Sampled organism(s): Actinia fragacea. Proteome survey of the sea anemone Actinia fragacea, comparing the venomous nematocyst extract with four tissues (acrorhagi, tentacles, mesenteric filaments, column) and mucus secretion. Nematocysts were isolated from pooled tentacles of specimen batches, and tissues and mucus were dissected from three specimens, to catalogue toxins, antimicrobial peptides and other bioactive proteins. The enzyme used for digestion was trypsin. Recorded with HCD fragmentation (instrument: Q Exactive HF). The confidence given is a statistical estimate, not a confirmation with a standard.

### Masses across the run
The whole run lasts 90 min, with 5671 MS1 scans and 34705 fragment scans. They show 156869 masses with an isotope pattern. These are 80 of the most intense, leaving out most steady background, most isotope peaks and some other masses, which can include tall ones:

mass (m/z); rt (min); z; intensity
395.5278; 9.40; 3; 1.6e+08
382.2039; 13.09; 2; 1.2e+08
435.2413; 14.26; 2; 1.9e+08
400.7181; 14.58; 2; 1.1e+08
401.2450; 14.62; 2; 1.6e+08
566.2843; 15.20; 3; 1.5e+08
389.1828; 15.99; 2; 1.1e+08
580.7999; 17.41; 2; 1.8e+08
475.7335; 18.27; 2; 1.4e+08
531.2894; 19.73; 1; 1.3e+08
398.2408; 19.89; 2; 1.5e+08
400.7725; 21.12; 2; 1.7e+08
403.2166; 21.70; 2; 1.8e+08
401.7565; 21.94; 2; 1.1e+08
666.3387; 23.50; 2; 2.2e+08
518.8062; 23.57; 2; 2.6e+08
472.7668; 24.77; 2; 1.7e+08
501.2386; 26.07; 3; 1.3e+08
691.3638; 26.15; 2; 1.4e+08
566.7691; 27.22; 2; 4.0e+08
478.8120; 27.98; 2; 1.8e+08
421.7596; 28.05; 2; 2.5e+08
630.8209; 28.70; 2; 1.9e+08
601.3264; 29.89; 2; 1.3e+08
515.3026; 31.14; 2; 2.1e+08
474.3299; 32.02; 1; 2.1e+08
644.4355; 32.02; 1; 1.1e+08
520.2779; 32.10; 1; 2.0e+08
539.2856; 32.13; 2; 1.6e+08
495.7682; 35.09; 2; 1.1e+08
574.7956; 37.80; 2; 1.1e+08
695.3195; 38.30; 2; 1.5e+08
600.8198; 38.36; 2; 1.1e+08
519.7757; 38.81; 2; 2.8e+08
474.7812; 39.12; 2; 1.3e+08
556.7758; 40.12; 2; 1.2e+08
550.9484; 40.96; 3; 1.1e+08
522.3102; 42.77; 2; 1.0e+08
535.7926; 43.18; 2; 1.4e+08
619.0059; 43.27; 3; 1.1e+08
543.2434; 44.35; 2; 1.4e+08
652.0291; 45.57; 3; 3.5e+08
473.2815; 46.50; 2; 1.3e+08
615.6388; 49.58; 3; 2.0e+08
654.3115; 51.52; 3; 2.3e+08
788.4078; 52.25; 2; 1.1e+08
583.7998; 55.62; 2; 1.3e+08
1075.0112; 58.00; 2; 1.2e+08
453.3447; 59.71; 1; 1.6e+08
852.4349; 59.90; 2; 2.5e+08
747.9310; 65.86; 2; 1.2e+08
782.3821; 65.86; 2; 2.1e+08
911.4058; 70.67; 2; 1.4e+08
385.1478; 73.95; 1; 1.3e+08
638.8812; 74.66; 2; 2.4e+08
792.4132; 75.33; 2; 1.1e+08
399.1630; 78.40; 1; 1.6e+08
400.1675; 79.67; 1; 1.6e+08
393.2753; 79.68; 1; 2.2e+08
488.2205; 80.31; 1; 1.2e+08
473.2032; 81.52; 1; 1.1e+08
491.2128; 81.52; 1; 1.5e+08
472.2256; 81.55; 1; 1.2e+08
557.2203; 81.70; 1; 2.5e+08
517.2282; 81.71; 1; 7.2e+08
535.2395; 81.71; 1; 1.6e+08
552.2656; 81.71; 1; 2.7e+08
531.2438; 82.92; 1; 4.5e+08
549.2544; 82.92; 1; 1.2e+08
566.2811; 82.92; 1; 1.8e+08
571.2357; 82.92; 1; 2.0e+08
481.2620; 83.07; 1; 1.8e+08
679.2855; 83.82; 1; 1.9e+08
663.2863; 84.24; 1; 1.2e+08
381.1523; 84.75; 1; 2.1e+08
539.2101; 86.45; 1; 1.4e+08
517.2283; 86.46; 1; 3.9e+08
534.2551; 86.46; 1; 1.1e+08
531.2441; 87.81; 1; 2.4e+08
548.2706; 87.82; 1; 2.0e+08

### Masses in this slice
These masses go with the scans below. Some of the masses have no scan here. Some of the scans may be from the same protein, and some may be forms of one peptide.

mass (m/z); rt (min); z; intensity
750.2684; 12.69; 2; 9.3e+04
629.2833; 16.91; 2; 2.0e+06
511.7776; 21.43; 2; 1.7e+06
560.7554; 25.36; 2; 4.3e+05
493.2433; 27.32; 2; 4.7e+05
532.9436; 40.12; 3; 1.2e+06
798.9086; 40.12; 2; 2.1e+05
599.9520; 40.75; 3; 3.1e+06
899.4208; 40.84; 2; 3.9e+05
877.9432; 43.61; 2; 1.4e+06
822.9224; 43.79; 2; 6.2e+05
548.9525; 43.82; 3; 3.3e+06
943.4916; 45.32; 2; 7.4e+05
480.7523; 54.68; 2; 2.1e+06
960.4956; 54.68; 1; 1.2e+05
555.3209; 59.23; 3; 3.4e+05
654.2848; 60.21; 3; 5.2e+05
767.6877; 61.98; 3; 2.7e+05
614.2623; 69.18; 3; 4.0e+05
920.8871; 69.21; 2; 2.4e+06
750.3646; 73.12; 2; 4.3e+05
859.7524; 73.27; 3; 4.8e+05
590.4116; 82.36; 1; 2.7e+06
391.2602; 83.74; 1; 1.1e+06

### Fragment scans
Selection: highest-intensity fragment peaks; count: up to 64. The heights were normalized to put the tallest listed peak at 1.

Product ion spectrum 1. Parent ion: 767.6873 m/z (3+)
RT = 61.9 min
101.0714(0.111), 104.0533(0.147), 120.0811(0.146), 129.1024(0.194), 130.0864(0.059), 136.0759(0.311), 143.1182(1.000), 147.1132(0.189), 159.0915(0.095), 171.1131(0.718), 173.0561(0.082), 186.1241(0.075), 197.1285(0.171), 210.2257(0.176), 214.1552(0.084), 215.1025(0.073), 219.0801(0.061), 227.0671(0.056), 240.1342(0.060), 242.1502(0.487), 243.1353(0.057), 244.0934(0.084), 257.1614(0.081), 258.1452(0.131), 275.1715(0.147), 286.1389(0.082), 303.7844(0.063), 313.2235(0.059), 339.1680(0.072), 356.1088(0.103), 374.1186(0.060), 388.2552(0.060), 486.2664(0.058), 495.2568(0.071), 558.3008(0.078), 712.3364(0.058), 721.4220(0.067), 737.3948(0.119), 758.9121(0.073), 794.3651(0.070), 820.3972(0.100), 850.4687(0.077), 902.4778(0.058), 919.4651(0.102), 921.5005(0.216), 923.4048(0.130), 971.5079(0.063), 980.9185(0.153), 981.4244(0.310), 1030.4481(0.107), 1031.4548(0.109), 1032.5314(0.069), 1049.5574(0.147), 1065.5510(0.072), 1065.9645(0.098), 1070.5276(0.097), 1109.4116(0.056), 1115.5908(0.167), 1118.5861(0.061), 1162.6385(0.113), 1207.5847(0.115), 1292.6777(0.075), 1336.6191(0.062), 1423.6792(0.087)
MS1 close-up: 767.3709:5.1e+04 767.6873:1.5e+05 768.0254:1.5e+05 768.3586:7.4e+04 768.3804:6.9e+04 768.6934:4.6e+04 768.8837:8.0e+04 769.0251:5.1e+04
Labelled peaks:
mz,ion
101.07,imm. Q
120.08,imm. F
129.10,y1-H2O
130.09,y1-NH3
136.08,imm. Y
143.12,a2
147.11,y1
159.09,imm. W
171.11,b2
173.06,DG internal
214.16,a3
215.10,VD internal
242.15,b3
257.16,y2-H2O
258.15,y2-NH3
275.17,y2
286.14,AVD internal
388.26,y3
495.26,b6-H2O
712.34,y11++
737.39,y5
923.40,y15++
980.92,y16++
981.42,y16++ isotope
1030.45,y17++
1065.96,y18++
1070.53,y8
1207.58,y9
1336.62,y10
1423.68,y11
Rank 1: AVAVDGSDYSEHAFDWYLQK
Confidence: firm, 99%
Lower-ranked matches: nothing close

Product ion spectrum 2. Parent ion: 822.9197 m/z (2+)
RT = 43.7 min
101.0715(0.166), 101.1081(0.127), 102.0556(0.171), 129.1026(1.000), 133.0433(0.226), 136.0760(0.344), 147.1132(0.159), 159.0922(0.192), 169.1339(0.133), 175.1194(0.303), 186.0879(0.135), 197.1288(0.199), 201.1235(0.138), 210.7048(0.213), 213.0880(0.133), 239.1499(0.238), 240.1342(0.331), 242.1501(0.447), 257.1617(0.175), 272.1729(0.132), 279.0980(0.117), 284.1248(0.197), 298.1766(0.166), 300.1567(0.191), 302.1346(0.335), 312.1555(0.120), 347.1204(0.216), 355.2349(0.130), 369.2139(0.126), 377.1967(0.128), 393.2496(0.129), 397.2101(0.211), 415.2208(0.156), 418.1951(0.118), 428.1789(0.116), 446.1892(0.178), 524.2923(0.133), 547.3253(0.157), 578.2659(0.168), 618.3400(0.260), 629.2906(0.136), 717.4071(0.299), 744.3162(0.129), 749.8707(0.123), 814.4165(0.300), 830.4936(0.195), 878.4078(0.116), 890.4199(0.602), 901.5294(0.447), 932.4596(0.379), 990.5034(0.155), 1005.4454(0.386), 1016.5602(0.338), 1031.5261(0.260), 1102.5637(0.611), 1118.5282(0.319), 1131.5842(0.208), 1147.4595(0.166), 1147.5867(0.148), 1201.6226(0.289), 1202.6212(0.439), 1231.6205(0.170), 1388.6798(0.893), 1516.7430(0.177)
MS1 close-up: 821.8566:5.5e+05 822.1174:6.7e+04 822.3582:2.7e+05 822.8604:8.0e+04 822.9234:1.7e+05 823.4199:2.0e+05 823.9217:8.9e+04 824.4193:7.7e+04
Labelled peaks:
mz,ion
101.07,imm. Q
101.11,a1
102.06,imm. E
175.12,y1
239.15,b2-H2O
240.13,b2-NH3
257.16,b2
300.16,DAL internal
377.20,y3
618.34,y5
629.29,b6
717.41,y6
744.32,b7
749.87,y14-H2O++
814.42,prec-NH3++
830.49,y7
901.53,y8
1016.56,y9
1131.58,y10
1202.62,y11
1388.68,y13
1516.74,y14
Rank 1: KQGEADDALVQIAMR
Confidence: good, 90%
Lower-ranked matches: nothing close
Probably mixed in: SGSDVVAVNEFQAAPR (2+, m/z 823.91): y2 272.17, b4 347.12, b5 446.19, y8 932.46, y9 1031.53, y10 1102.56

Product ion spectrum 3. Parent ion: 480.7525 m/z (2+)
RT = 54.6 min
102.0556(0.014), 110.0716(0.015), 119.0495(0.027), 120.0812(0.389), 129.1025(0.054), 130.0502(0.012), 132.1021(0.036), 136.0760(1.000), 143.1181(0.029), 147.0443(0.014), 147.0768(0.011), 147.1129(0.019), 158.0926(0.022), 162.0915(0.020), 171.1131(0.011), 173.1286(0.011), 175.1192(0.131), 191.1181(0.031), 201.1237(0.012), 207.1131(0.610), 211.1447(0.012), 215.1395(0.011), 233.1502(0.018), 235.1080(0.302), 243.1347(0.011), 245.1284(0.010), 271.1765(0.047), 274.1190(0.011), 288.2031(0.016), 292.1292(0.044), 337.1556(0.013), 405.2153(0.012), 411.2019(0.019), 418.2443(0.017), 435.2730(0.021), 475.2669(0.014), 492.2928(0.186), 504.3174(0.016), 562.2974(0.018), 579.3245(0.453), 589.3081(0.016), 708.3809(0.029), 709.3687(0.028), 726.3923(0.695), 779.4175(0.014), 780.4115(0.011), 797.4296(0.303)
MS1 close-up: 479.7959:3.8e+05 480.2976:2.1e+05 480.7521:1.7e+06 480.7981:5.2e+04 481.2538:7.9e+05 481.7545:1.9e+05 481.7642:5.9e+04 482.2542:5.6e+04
Labelled peaks:
mz,ion
120.08,imm. F
136.08,imm. Y
158.09,y1-NH3
175.12,y1
207.11,a2
235.11,b2
271.18,y2-NH3
274.12,FSG-H2O internal
288.20,y2
292.13,FSG internal
405.22,SGFL internal
418.24,y3-NH3
435.27,y3
475.27,y4-NH3
492.29,y4
562.30,y5-NH3
579.32,y5
708.38,y6-H2O
709.37,y6-NH3
726.39,y6
779.42,y7-H2O
780.41,y7-NH3
797.43,y7
Rank 1: YAFSGFLR
Confidence: firm, 99%
Lower-ranked matches: nothing close

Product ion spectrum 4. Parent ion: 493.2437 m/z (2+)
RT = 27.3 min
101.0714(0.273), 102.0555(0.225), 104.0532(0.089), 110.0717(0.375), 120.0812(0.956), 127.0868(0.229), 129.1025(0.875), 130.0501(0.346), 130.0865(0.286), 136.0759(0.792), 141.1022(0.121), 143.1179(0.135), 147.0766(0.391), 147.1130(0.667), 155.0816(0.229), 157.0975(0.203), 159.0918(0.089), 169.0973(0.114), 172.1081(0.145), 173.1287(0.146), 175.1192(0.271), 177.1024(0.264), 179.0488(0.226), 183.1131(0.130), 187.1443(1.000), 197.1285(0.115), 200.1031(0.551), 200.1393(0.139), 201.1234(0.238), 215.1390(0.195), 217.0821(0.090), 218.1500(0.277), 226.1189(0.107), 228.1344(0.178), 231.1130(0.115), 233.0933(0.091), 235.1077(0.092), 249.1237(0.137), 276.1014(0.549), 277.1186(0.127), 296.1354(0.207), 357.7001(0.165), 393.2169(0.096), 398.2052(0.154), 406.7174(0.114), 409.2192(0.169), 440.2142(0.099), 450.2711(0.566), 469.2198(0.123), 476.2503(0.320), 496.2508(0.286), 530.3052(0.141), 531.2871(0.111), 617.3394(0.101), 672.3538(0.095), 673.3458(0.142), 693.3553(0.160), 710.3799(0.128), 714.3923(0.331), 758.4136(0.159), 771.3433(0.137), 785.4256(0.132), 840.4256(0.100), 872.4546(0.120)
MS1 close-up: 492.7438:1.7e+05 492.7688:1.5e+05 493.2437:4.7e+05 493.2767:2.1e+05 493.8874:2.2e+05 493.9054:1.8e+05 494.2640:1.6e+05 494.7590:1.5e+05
Labelled peaks:
mz,ion
110.07,imm. H
179.05,y1
187.14,a2
197.13,b2-H2O
215.14,b2
276.10,y2
710.38,b7
771.34,y7
Rank 1: TLSAHLSPC(cam)
Confidence: speculative, 25%
Lower-ranked matches: nothing close

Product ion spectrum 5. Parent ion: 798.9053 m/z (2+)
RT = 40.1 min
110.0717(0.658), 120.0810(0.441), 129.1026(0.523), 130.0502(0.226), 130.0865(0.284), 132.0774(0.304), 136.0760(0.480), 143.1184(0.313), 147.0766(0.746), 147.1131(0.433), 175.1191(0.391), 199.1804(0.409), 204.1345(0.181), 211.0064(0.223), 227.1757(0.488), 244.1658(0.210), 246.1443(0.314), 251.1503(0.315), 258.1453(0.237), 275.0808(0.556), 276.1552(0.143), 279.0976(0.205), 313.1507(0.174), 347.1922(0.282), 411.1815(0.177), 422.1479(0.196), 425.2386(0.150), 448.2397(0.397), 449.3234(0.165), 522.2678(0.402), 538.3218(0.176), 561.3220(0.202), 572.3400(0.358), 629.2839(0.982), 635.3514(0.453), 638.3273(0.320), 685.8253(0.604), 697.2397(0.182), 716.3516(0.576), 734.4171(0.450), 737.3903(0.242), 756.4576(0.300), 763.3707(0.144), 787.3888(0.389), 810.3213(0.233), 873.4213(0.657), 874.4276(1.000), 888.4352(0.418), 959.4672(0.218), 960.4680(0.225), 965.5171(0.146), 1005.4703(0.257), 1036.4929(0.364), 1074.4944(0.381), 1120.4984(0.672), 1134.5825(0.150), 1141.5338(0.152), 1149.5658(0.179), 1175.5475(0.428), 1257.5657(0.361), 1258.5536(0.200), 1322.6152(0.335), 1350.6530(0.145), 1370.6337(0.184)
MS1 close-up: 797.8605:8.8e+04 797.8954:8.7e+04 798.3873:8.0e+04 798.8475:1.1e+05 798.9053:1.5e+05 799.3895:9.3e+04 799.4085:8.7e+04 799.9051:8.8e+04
Labelled peaks:
mz,ion
110.07,imm. H
129.10,y1-H2O
130.09,y1-NH3
147.11,y1
199.18,a2
227.18,b2
258.15,y2-H2O
276.16,y2
347.19,y3
448.24,y4
561.32,y5
629.28,y11++
685.83,y12++
873.42,y8-NH3
1005.47,y9
1036.49,b9
1120.50,y10
1149.57,b10
1257.57,y11
1370.63,y12
Rank 1: LILHDDDVDITAEK
Confidence: good, 90%
Lower-ranked matches: nothing close

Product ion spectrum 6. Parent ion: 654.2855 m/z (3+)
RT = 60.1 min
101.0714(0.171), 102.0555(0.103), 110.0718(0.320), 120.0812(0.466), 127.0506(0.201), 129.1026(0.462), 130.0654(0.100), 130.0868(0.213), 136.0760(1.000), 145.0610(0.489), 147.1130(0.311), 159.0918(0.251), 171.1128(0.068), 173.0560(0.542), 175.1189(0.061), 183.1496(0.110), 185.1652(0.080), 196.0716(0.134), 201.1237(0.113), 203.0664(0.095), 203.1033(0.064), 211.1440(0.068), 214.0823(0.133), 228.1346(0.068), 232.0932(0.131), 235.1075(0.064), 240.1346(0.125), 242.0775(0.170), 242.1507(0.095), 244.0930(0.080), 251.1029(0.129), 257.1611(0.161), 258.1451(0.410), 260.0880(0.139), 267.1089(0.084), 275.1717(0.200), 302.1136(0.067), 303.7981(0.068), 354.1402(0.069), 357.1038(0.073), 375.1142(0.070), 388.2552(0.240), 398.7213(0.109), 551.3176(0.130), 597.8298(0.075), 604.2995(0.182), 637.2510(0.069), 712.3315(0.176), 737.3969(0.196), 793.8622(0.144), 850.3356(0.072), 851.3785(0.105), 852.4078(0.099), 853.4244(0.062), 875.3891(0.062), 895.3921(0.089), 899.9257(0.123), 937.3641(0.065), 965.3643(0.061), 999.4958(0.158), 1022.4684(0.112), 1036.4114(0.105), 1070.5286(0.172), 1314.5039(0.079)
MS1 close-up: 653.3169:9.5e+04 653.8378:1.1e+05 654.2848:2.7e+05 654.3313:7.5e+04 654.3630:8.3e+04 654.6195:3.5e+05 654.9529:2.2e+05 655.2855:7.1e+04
Compared with scan 1, the neutral mass is about 340.21 Da lighter. Shared peaks include scan 1's y1, y2, y3, y5, y8 and y11++.
Labelled peaks:
mz,ion
101.07,imm. Q
102.06,imm. E
110.07,imm. H
120.08,imm. F
129.10,y1-H2O
130.09,y1-NH3
136.08,imm. Y
145.06,a2
147.11,y1
159.09,imm. W
173.06,b2
203.07,SD internal
232.09,a3
242.08,b3-H2O
242.15,LQ internal
251.10,YS internal
257.16,y2-H2O
258.15,y2-NH3
260.09,b3
267.11,EH internal
275.17,y2
302.11,DW internal
354.14,SEH internal
357.10,b4-H2O
375.11,b4
388.26,y3
551.32,y4
604.30,y9++
712.33,y11++
737.40,y5
793.86,y12++
851.38,y13++
999.50,y7
1070.53,y8
Rank 1: DGSDYSEHAFDWYLQK
Confidence: firm, 99%
Lower-ranked matches: nothing close

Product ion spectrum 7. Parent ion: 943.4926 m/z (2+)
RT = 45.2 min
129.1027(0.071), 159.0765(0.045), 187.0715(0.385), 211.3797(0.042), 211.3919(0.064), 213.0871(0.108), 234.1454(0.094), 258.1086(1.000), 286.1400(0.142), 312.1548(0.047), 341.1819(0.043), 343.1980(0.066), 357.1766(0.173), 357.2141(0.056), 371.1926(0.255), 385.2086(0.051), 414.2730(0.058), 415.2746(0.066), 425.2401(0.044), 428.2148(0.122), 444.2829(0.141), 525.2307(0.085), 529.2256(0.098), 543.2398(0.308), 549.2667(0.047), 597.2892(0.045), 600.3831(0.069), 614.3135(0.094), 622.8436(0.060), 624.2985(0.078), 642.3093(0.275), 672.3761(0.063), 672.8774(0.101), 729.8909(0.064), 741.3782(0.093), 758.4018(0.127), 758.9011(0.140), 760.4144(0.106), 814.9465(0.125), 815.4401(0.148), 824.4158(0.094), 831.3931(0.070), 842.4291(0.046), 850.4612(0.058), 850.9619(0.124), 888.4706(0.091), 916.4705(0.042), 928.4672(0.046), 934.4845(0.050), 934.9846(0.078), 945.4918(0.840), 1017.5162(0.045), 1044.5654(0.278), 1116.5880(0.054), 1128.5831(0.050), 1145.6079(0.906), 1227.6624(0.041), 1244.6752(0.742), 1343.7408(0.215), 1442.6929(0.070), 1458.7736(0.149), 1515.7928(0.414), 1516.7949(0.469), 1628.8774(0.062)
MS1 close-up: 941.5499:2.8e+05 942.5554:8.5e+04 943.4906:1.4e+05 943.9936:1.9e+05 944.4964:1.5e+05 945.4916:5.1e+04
Labelled peaks:
mz,ion
129.10,y1-H2O
159.08,a2
187.07,b2
234.15,y2
258.11,b3
286.14,LGD internal
343.20,a4
357.18,ALGD internal
357.21,VTVG internal
371.19,b4
385.21,LGDV internal
428.21,b5
444.28,y4
525.23,b6-H2O
543.24,b6
600.38,y5
614.31,a7
622.84,y11++
624.30,b7-H2O
642.31,b7
672.38,y12++
672.88,y12++ isotope
729.89,y13++
741.38,b8
758.40,y14++
758.90,y14++ isotope
760.41,y6
814.95,y15++
824.42,b9-H2O
842.43,b9
850.46,y16++
888.47,y7
928.47,y8-NH3
934.48,prec-H2O++
934.98,prec-NH3++
945.49,y8
1044.57,y9
1128.58,y10-NH3
1145.61,y10
1227.66,y11-NH3
1244.68,y11
1343.74,y12
1442.69,b14
1458.77,y13
1515.79,y14
1516.79,y14 isotope
1628.88,y15
Rank 1: DAALGDVVTVGQC(cam)RPLSK
Confidence: firm, 99%
Lower-ranked matches: nothing close

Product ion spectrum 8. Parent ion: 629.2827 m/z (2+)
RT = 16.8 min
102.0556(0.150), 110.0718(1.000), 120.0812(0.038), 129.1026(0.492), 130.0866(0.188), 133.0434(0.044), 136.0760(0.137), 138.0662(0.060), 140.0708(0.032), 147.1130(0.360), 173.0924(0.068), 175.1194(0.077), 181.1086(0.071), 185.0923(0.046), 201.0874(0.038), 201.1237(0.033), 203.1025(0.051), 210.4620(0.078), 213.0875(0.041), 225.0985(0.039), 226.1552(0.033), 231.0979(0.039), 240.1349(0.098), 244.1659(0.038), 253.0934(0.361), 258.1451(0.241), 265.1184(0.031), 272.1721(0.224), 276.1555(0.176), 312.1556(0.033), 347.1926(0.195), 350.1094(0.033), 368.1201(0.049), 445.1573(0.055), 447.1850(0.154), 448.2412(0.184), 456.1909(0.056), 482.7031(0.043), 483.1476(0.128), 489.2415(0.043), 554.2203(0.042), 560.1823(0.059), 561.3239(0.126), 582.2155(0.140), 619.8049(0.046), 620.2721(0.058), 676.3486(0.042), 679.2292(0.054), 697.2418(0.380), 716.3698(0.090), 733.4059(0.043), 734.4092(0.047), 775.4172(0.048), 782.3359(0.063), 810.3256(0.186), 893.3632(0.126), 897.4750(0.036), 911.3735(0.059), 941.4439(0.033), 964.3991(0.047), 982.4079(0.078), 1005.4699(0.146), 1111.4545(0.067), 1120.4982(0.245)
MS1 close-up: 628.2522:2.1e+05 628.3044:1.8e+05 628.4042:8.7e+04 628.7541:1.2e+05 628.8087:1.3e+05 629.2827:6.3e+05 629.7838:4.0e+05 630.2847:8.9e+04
Relative to scan 5, the neutral mass is about 339.25 Da lighter. The peaks in common include scan 5's y1, y2, y3, y4, y5, y9 and y10. Moved by the same mass: that scan's b9 to 697.24 (b6 here), b10 to 810.33 (b7 here).
Labelled peaks:
mz,ion
102.06,imm. E
110.07,imm. H
129.10,y1-H2O
130.09,y1-NH3
147.11,y1
173.09,TA internal
201.09,AE internal
225.10,a2
253.09,b2
258.15,y2-H2O
276.16,y2
347.19,y3
350.11,b3-H2O
368.12,b3
445.16,DDDV internal
447.19,b8-H2O++
448.24,y4
456.19,b8++
482.70,b9-H2O++
483.15,b4
554.22,a5
561.32,y5
582.22,b5
620.27,prec-H2O++
676.35,y6
679.23,b6-H2O
697.24,b6
775.42,y7
782.34,a7
810.33,b7
893.36,b8-H2O
911.37,b8
964.40,b9-H2O
982.41,b9
1005.47,y9
1111.45,b10
1120.50,y10
Rank 1: HDDDVDITAEK
Confidence: firm, 99%
Lower-ranked matches: nothing close

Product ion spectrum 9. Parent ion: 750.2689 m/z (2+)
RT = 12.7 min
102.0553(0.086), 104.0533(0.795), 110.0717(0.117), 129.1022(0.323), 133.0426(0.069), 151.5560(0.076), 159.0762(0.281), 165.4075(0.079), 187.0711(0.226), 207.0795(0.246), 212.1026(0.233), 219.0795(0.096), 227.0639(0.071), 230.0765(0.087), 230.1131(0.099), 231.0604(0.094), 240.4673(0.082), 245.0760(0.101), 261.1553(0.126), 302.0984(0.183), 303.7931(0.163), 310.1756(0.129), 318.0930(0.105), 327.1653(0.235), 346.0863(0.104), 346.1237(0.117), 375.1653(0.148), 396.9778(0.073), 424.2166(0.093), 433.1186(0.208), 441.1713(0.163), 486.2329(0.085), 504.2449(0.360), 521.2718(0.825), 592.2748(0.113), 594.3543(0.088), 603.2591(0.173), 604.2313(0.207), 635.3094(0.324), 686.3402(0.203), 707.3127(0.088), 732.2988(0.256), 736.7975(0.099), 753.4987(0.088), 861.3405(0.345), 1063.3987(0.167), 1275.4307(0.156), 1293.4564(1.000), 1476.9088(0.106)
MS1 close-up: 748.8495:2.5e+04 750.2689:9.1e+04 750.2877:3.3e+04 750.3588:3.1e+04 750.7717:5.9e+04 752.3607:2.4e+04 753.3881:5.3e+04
Labelled peaks:
mz,ion
102.06,imm. E
104.05,imm. M
207.08,y2
318.09,SDD internal
346.09,DDD internal
346.12,EES internal
433.12,SDDD internal
603.26,b5
732.30,b6
861.34,b7
1063.40,b9
1275.43,b11-H2O
1293.46,b11
Rank 1: KEESEEESDDDMG
Confidence: good, 85%
Lower-ranked matches: nothing close

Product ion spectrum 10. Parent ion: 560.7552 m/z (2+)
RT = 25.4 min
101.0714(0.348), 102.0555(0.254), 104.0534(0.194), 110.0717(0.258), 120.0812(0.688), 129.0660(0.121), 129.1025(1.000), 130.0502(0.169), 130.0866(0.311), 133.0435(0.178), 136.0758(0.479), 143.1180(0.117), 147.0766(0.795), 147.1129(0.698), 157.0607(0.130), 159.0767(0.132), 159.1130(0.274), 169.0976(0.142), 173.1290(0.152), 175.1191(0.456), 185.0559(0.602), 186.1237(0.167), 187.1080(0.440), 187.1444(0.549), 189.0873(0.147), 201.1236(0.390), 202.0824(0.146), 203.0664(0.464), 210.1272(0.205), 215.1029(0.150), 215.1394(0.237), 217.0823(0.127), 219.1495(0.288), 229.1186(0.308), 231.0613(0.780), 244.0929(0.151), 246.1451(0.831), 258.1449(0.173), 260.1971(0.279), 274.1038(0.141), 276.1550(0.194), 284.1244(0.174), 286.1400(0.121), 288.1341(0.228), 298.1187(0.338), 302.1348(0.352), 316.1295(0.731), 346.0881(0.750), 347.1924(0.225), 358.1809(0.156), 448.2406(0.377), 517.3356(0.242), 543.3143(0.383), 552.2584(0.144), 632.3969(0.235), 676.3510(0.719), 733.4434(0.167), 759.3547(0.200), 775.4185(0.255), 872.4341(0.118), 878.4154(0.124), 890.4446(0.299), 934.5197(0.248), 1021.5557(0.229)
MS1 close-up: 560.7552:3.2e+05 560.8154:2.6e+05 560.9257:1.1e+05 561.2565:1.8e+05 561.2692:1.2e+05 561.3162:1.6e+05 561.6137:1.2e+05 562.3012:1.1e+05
Against scan 8, this peptide measures about 137.06 Da lighter. Shared peaks include scan 8's y1, y2, y3, y4, y6 and y7. Shifted by that mass: that scan's b3 to 231.06 (b2 here), b4 to 346.09 (b3 here).
Labelled peaks:
mz,ion
102.06,imm. E
129.10,y1-H2O
130.09,y1-NH3
147.11,y1
203.07,a2
231.06,b2
258.14,y2-H2O
276.16,y2
284.12,TAE-H2O internal
302.13,TAE internal
346.09,b3
347.19,y3
448.24,y4
543.31,y5-H2O
676.35,y6
775.42,y7
872.43,y8-H2O
890.44,y8
Rank 1: DDDVDITAEK
Confidence: firm, 99%
Lower-ranked matches: nothing close

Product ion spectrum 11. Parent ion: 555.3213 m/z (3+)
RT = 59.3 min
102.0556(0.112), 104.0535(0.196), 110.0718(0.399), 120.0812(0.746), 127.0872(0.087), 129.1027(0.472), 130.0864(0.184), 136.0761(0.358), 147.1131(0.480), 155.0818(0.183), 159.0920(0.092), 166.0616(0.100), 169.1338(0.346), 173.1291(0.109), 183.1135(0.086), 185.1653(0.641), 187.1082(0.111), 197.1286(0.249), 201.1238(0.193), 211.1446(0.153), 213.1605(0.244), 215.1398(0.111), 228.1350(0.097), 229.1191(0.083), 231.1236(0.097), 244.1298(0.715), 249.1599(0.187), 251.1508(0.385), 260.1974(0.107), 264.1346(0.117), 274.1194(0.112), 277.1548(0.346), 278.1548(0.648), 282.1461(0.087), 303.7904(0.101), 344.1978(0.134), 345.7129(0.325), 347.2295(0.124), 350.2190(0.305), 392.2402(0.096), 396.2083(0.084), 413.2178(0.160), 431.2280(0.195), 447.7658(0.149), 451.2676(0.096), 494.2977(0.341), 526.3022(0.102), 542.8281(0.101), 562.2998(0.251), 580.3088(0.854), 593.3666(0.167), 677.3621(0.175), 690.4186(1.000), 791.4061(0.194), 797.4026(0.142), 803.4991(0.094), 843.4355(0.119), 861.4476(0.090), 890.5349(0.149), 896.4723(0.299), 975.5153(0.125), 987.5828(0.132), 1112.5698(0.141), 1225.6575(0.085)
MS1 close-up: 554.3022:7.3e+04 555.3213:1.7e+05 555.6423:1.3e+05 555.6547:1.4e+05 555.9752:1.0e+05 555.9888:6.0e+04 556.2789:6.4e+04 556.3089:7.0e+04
Labelled peaks:
mz,ion
102.06,imm. E
110.07,imm. H
120.08,imm. F
129.10,y1-H2O
130.09,y1-NH3
147.11,y1
169.13,PV-CO internal
173.13,VT-CO internal
183.11,VT-H2O internal
197.13,PV internal
201.12,VT internal
211.14,LP internal
251.15,b2
260.20,y2
264.13,PPS-H2O internal
282.15,PPS internal
344.20,PVF internal
345.71,y6++
347.23,y3
350.22,b3
431.23,b8++
451.27,b4
494.30,y4
542.83,y10++
562.30,b5-H2O
580.31,b5
593.37,y5
677.36,b6
690.42,y6
803.50,y7
843.44,b8-H2O
861.45,b8
890.53,y8
987.58,y9
Rank 1: IHVTEPPSLPVFSLK
Confidence: firm, 99%
Lower-ranked matches: nothing close

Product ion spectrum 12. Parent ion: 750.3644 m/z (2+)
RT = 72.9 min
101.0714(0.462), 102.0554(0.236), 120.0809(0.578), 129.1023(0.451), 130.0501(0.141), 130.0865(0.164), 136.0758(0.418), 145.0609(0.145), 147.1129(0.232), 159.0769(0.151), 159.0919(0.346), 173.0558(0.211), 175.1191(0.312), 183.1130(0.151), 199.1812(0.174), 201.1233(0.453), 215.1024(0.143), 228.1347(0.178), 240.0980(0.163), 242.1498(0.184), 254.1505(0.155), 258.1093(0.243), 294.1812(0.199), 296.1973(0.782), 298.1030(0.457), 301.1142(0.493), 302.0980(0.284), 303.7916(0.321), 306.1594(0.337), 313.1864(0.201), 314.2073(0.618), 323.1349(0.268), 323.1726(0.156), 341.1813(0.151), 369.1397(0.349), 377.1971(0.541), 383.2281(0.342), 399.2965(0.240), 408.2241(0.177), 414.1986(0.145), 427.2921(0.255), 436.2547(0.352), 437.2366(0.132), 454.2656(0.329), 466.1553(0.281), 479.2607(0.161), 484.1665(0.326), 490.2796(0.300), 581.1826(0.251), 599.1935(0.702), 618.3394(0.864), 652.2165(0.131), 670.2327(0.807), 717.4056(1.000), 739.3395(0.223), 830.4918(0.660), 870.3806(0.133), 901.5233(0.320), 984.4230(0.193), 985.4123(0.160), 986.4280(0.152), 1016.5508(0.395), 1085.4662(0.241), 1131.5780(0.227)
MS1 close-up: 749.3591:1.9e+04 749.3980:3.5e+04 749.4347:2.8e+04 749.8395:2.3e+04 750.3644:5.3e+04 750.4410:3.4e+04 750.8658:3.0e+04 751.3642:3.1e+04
Against scan 2, this peptide measures about 145.11 Da lighter. Recurring here: scan 2's y1, y3, y5, y6, y7, y8, y9 and y10. Shifted by that mass: scan 2's b7 to 599.19 (b6 here).
Labelled peaks:
mz,ion
101.07,imm. Q
102.06,imm. E
175.12,y1
228.13,VQ internal
240.10,GEA-H2O internal
242.15,QI internal
258.11,GEA internal
298.10,b3
302.10,ADD internal
306.16,y2
313.19,QIA internal
369.14,b4
377.20,y3
466.16,b5-H2O
484.17,b5
490.28,y4
581.18,b6-H2O
599.19,b6
618.34,y5
652.22,b7-H2O
670.23,b7
717.41,y6
830.49,y7
901.52,y8
1016.55,y9
1131.58,y10
Rank 1: (pyro)-QGEADDALVQIAMR
Confidence: firm, 99%
Lower-ranked matches: nothing close

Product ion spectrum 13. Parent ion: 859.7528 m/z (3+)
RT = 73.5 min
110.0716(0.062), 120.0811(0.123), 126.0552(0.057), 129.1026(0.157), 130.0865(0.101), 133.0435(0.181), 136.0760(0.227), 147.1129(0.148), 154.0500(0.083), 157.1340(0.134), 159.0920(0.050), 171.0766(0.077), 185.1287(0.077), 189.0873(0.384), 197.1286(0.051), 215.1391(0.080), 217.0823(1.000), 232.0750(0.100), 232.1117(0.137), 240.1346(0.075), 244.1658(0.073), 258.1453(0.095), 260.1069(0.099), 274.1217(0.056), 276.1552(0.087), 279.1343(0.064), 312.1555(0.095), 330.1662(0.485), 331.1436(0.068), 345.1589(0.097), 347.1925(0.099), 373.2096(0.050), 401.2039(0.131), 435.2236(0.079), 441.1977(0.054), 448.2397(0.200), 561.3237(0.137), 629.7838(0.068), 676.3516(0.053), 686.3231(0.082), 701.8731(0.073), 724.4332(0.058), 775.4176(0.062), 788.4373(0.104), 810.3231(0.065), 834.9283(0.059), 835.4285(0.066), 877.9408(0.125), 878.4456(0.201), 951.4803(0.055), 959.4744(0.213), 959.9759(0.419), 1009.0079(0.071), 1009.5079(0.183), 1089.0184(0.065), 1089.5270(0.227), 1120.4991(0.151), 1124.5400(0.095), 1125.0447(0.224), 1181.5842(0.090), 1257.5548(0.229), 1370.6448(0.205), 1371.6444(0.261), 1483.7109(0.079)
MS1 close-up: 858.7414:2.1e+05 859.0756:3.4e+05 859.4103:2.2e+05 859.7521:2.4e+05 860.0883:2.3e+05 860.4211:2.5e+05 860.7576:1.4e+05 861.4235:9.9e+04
Relative to scan 5, this peptide measures about 980.44 Da heavier. Shared peaks include that scan's y1, y2, y3, y4, y5, y10, y11 and y12.
Labelled peaks:
mz,ion
110.07,imm. H
129.10,y1-H2O
130.09,y1-NH3
133.04,imm. C(cam)
136.08,imm. Y
147.11,y1
157.13,LA-CO internal
185.13,LA internal
189.09,a2
197.13,IT-H2O internal
215.14,IT internal
217.08,b2
232.08,AC(cam) internal
232.11,C(cam)V-CO internal
258.15,y2-H2O
260.11,C(cam)V internal
276.16,y2
312.16,b3-H2O
330.17,b3
331.14,AC(cam)V internal
345.16,LAC(cam) internal
347.19,y3
373.21,a4
401.20,b4
435.22,YSAL internal
448.24,y4
561.32,y5
676.35,y6
775.42,y7
877.94,y16++
878.45,y16++ isotope
959.47,y17++
959.98,y17++ isotope
1009.01,y18++
1089.02,y19++
1120.50,y10
1124.54,y20++
1125.04,y20++ isotope
1257.55,y11
1370.64,y12
1371.64,y12 isotope
1483.71,y13
Rank 1: SELAC(cam)VYSALILHDDDVDITAEK
Confidence: firm, 99%
Lower-ranked matches: nothing close

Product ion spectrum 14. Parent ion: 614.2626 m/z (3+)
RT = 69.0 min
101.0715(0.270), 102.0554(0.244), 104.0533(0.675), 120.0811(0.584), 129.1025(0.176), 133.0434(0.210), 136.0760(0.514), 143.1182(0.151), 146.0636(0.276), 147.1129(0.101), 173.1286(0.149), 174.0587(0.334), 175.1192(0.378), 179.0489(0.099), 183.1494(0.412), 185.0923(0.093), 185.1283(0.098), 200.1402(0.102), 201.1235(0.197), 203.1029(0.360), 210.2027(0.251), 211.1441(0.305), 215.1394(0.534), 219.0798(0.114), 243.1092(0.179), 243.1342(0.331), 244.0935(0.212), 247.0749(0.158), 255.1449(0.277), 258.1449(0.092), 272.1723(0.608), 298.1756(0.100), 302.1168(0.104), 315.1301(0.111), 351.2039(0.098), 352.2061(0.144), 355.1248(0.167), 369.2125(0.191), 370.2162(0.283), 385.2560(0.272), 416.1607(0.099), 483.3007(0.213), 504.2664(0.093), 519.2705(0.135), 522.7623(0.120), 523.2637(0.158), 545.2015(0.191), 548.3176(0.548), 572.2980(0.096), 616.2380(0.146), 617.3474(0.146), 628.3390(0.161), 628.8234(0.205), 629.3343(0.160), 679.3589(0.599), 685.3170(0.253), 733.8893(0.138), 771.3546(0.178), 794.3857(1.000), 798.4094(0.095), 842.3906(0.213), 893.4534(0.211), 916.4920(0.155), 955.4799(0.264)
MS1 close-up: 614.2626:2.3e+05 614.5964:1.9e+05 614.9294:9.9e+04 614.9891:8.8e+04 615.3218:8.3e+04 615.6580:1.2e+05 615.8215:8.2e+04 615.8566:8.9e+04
Labelled peaks:
mz,ion
101.07,imm. Q
102.06,imm. E
104.05,imm. M
133.04,imm. C(cam)
136.08,imm. Y
146.06,a1
174.06,b1
175.12,y1
183.15,IP-CO internal
211.14,IP internal
219.08,DM-CO internal
243.11,QN internal
244.09,NE internal
247.07,DM internal
255.14,y2-NH3
272.17,y2
302.12,b2
315.13,NEA internal
385.26,y3
416.16,b3
545.20,b4
548.32,y4
616.24,b5
679.36,y5
794.39,y6
893.45,y7
Rank 1: (ac)-MQNEAGDC(cam)VDMYIPR
Confidence: firm, 99%
Lower-ranked matches: nothing close

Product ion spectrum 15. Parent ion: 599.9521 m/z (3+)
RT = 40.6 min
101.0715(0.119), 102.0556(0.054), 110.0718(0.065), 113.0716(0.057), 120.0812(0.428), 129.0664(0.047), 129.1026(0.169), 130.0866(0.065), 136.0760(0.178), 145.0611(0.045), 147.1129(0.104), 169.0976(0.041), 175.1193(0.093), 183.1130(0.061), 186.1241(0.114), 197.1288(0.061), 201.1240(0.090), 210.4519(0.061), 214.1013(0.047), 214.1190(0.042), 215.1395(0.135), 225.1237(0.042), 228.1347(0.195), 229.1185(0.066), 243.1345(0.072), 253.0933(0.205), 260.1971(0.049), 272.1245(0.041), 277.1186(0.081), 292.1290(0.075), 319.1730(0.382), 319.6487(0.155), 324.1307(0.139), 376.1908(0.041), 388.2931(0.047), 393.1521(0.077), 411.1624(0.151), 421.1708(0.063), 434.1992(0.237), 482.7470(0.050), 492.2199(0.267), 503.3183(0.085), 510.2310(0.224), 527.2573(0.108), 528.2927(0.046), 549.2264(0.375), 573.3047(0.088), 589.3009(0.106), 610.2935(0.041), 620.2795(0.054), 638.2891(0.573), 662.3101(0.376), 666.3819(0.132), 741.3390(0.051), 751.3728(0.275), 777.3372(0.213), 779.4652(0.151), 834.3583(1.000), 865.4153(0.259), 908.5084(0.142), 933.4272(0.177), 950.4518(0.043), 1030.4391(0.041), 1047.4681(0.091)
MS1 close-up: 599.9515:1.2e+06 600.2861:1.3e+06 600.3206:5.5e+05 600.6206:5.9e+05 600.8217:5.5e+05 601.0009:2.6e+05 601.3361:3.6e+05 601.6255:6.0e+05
Labelled peaks:
mz,ion
101.07,imm. Q
110.07,imm. H
145.06,SG internal
175.12,y1
186.12,NV-CO internal
201.12,DI-CO internal
214.12,NV internal
228.13,VQ internal
229.12,DI internal
253.09,b2
272.12,VGD internal
319.17,y3
319.65,b6++
324.13,b3
376.19,b7++
393.15,b4-H2O
411.16,b4
434.20,y4
482.75,b9++
492.22,b5-H2O
510.23,b5
549.23,y5
610.29,a6
620.28,b6-H2O
638.29,b6
662.31,y6
751.37,b7
777.34,y7
834.36,y8
865.42,b8
933.43,y9
1030.44,y10-NH3
1047.47,y10
Rank 1: DHASVQLNVGDIDDSGR
Confidence: firm, 99%
Lower-ranked matches: nothing close

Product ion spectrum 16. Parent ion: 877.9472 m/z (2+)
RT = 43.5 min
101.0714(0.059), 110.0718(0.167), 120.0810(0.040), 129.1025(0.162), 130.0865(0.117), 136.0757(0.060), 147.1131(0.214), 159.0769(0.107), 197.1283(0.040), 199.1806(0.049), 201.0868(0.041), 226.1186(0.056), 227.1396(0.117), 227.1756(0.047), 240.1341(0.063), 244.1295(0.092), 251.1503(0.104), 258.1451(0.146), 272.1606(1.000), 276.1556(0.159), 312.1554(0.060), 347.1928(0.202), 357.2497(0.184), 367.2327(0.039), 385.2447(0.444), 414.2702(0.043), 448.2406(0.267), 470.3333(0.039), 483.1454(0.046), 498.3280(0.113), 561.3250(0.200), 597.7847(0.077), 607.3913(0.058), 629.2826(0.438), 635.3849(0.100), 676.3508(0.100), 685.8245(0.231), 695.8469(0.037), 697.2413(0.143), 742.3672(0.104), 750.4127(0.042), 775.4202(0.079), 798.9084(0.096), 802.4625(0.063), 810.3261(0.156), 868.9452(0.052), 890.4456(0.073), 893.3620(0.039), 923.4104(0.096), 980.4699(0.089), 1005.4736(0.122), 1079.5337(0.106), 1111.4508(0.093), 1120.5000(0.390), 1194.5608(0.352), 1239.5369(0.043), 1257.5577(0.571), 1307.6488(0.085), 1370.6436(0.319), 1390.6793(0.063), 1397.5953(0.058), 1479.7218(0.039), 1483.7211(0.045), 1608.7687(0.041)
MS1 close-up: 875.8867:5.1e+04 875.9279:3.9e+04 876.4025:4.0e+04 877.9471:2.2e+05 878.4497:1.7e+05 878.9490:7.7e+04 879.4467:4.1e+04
Compared with scan 5, the neutral mass is about 158.08 Da heavier. Shared peaks include scan 5's y4, y5, y9, y10, y11, y11++, y12 and y12++. Moved by the same mass: scan 5's b9 to 1194.56 (b11 here), b10 to 1307.65 (b12 here).
Labelled peaks:
mz,ion
110.07,imm. H
129.10,y1-H2O
130.09,y1-NH3
147.11,y1
159.08,b2
199.18,LI-CO internal
201.09,AE internal
227.18,LI internal
251.15,LH internal
258.15,y2-H2O
272.16,b3
276.16,y2
347.19,y3
357.25,a4
367.23,b4-H2O
385.24,b4
448.24,y4
470.33,a5
483.15,HDDD internal
498.33,b5
561.33,y5
597.78,b11++
607.39,a6
629.28,y11++
635.38,b6
676.35,y6
685.82,y12++
695.85,b13-H2O++
742.37,y13++
750.41,b7
775.42,y7
798.91,y14++
868.95,prec-H2O++
890.45,y8
980.47,b9
1005.47,y9
1079.53,b10
1120.50,y10
1194.56,b11
1239.54,y11-H2O
1257.56,y11
1307.65,b12
1370.64,y12
1390.68,b13-H2O
1479.72,b14
1483.72,y13
1608.77,b15
Rank 1: SALILHDDDVDITAEK
Confidence: firm, 99%
Lower-ranked matches: nothing close

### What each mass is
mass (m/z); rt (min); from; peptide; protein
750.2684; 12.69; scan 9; KEESEEESDDDMG; Large ribosomal subunit protein P1 (A0A6P8H8Z8)
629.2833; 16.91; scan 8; HDDDVDITAEK; Large ribosomal subunit protein P1 (A0A6P8H8Z8)
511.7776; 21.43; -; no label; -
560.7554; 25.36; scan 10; DDDVDITAEK; Large ribosomal subunit protein P1 (A0A6P8H8Z8)
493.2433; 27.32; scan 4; TLSAHLSPC(cam) (only a guess); Small ribosomal subunit protein uS17 (A0A6P8ICF9), if the peptide is right
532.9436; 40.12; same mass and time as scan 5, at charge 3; LILHDDDVDITAEK; Large ribosomal subunit protein P1 (A0A6P8H8Z8)
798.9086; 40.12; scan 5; LILHDDDVDITAEK; Large ribosomal subunit protein P1 (A0A6P8H8Z8)
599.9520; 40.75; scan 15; DHASVQLNVGDIDDSGR; 40S ribosomal protein S21 (A0A6P8HPF4)
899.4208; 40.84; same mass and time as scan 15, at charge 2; DHASVQLNVGDIDDSGR; 40S ribosomal protein S21 (A0A6P8HPF4)
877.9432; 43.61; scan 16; SALILHDDDVDITAEK; Large ribosomal subunit protein P1 (A0A6P8H8Z8)
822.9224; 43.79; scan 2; KQGEADDALVQIAMR; 40S ribosomal protein S21 (A0A6P8HPF4)
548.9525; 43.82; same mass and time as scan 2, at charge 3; KQGEADDALVQIAMR; 40S ribosomal protein S21 (A0A6P8HPF4)
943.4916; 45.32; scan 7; DAALGDVVTVGQC(cam)RPLSK; Small ribosomal subunit protein uS17 (A0A6P8ICF9)
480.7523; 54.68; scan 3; YAFSGFLR; 40S ribosomal protein S21 (A0A6P8HPF4)
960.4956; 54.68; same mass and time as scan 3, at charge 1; YAFSGFLR; 40S ribosomal protein S21 (A0A6P8HPF4)
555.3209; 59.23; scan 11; IHVTEPPSLPVFSLK; Uncharacterized protein LOC116290039 (A0A6P8H8X8)
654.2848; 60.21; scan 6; DGSDYSEHAFDWYLQK; Uncharacterized protein LOC116290039 (A0A6P8H8X8)
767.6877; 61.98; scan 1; AVAVDGSDYSEHAFDWYLQK; Uncharacterized protein LOC116290039 (A0A6P8H8X8)
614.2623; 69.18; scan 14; (ac)-MQNEAGDC(cam)VDMYIPR; 40S ribosomal protein S21 (A0A6P8HPF4)
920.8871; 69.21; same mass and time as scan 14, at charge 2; (ac)-MQNEAGDC(cam)VDMYIPR; 40S ribosomal protein S21 (A0A6P8HPF4)
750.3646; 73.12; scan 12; (pyro)-QGEADDALVQIAMR; 40S ribosomal protein S21 (A0A6P8HPF4)
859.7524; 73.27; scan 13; SELAC(cam)VYSALILHDDDVDITAEK; Large ribosomal subunit protein P1 (A0A6P8H8Z8)
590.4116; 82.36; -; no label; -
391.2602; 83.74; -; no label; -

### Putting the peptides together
- Scans 1, 6 and 11: 3 peptides of Uncharacterized protein LOC116290039 (LOC116290039, A0A6P8H8X8, Actinia tenebrosa). These scans cover residues 11-30 and 41-55 of its 156 residues.
- Scans 2, 3, 12, 14 and 15: 5 peptides of 40S ribosomal protein S21 (LOC116293629, A0A6P8HPF4, Actinia tenebrosa). These scans cover residues 1-15, 28-44 and 52-74 of its 84 residues.
- Scans 5, 8, 9, 10, 13 and 16: 6 peptides of Large ribosomal subunit protein P1 (LOC116286508, A0A6P8H8Z8, Actinia tenebrosa). These scans cover residues 5-27 and 94-106 of its 111 residues.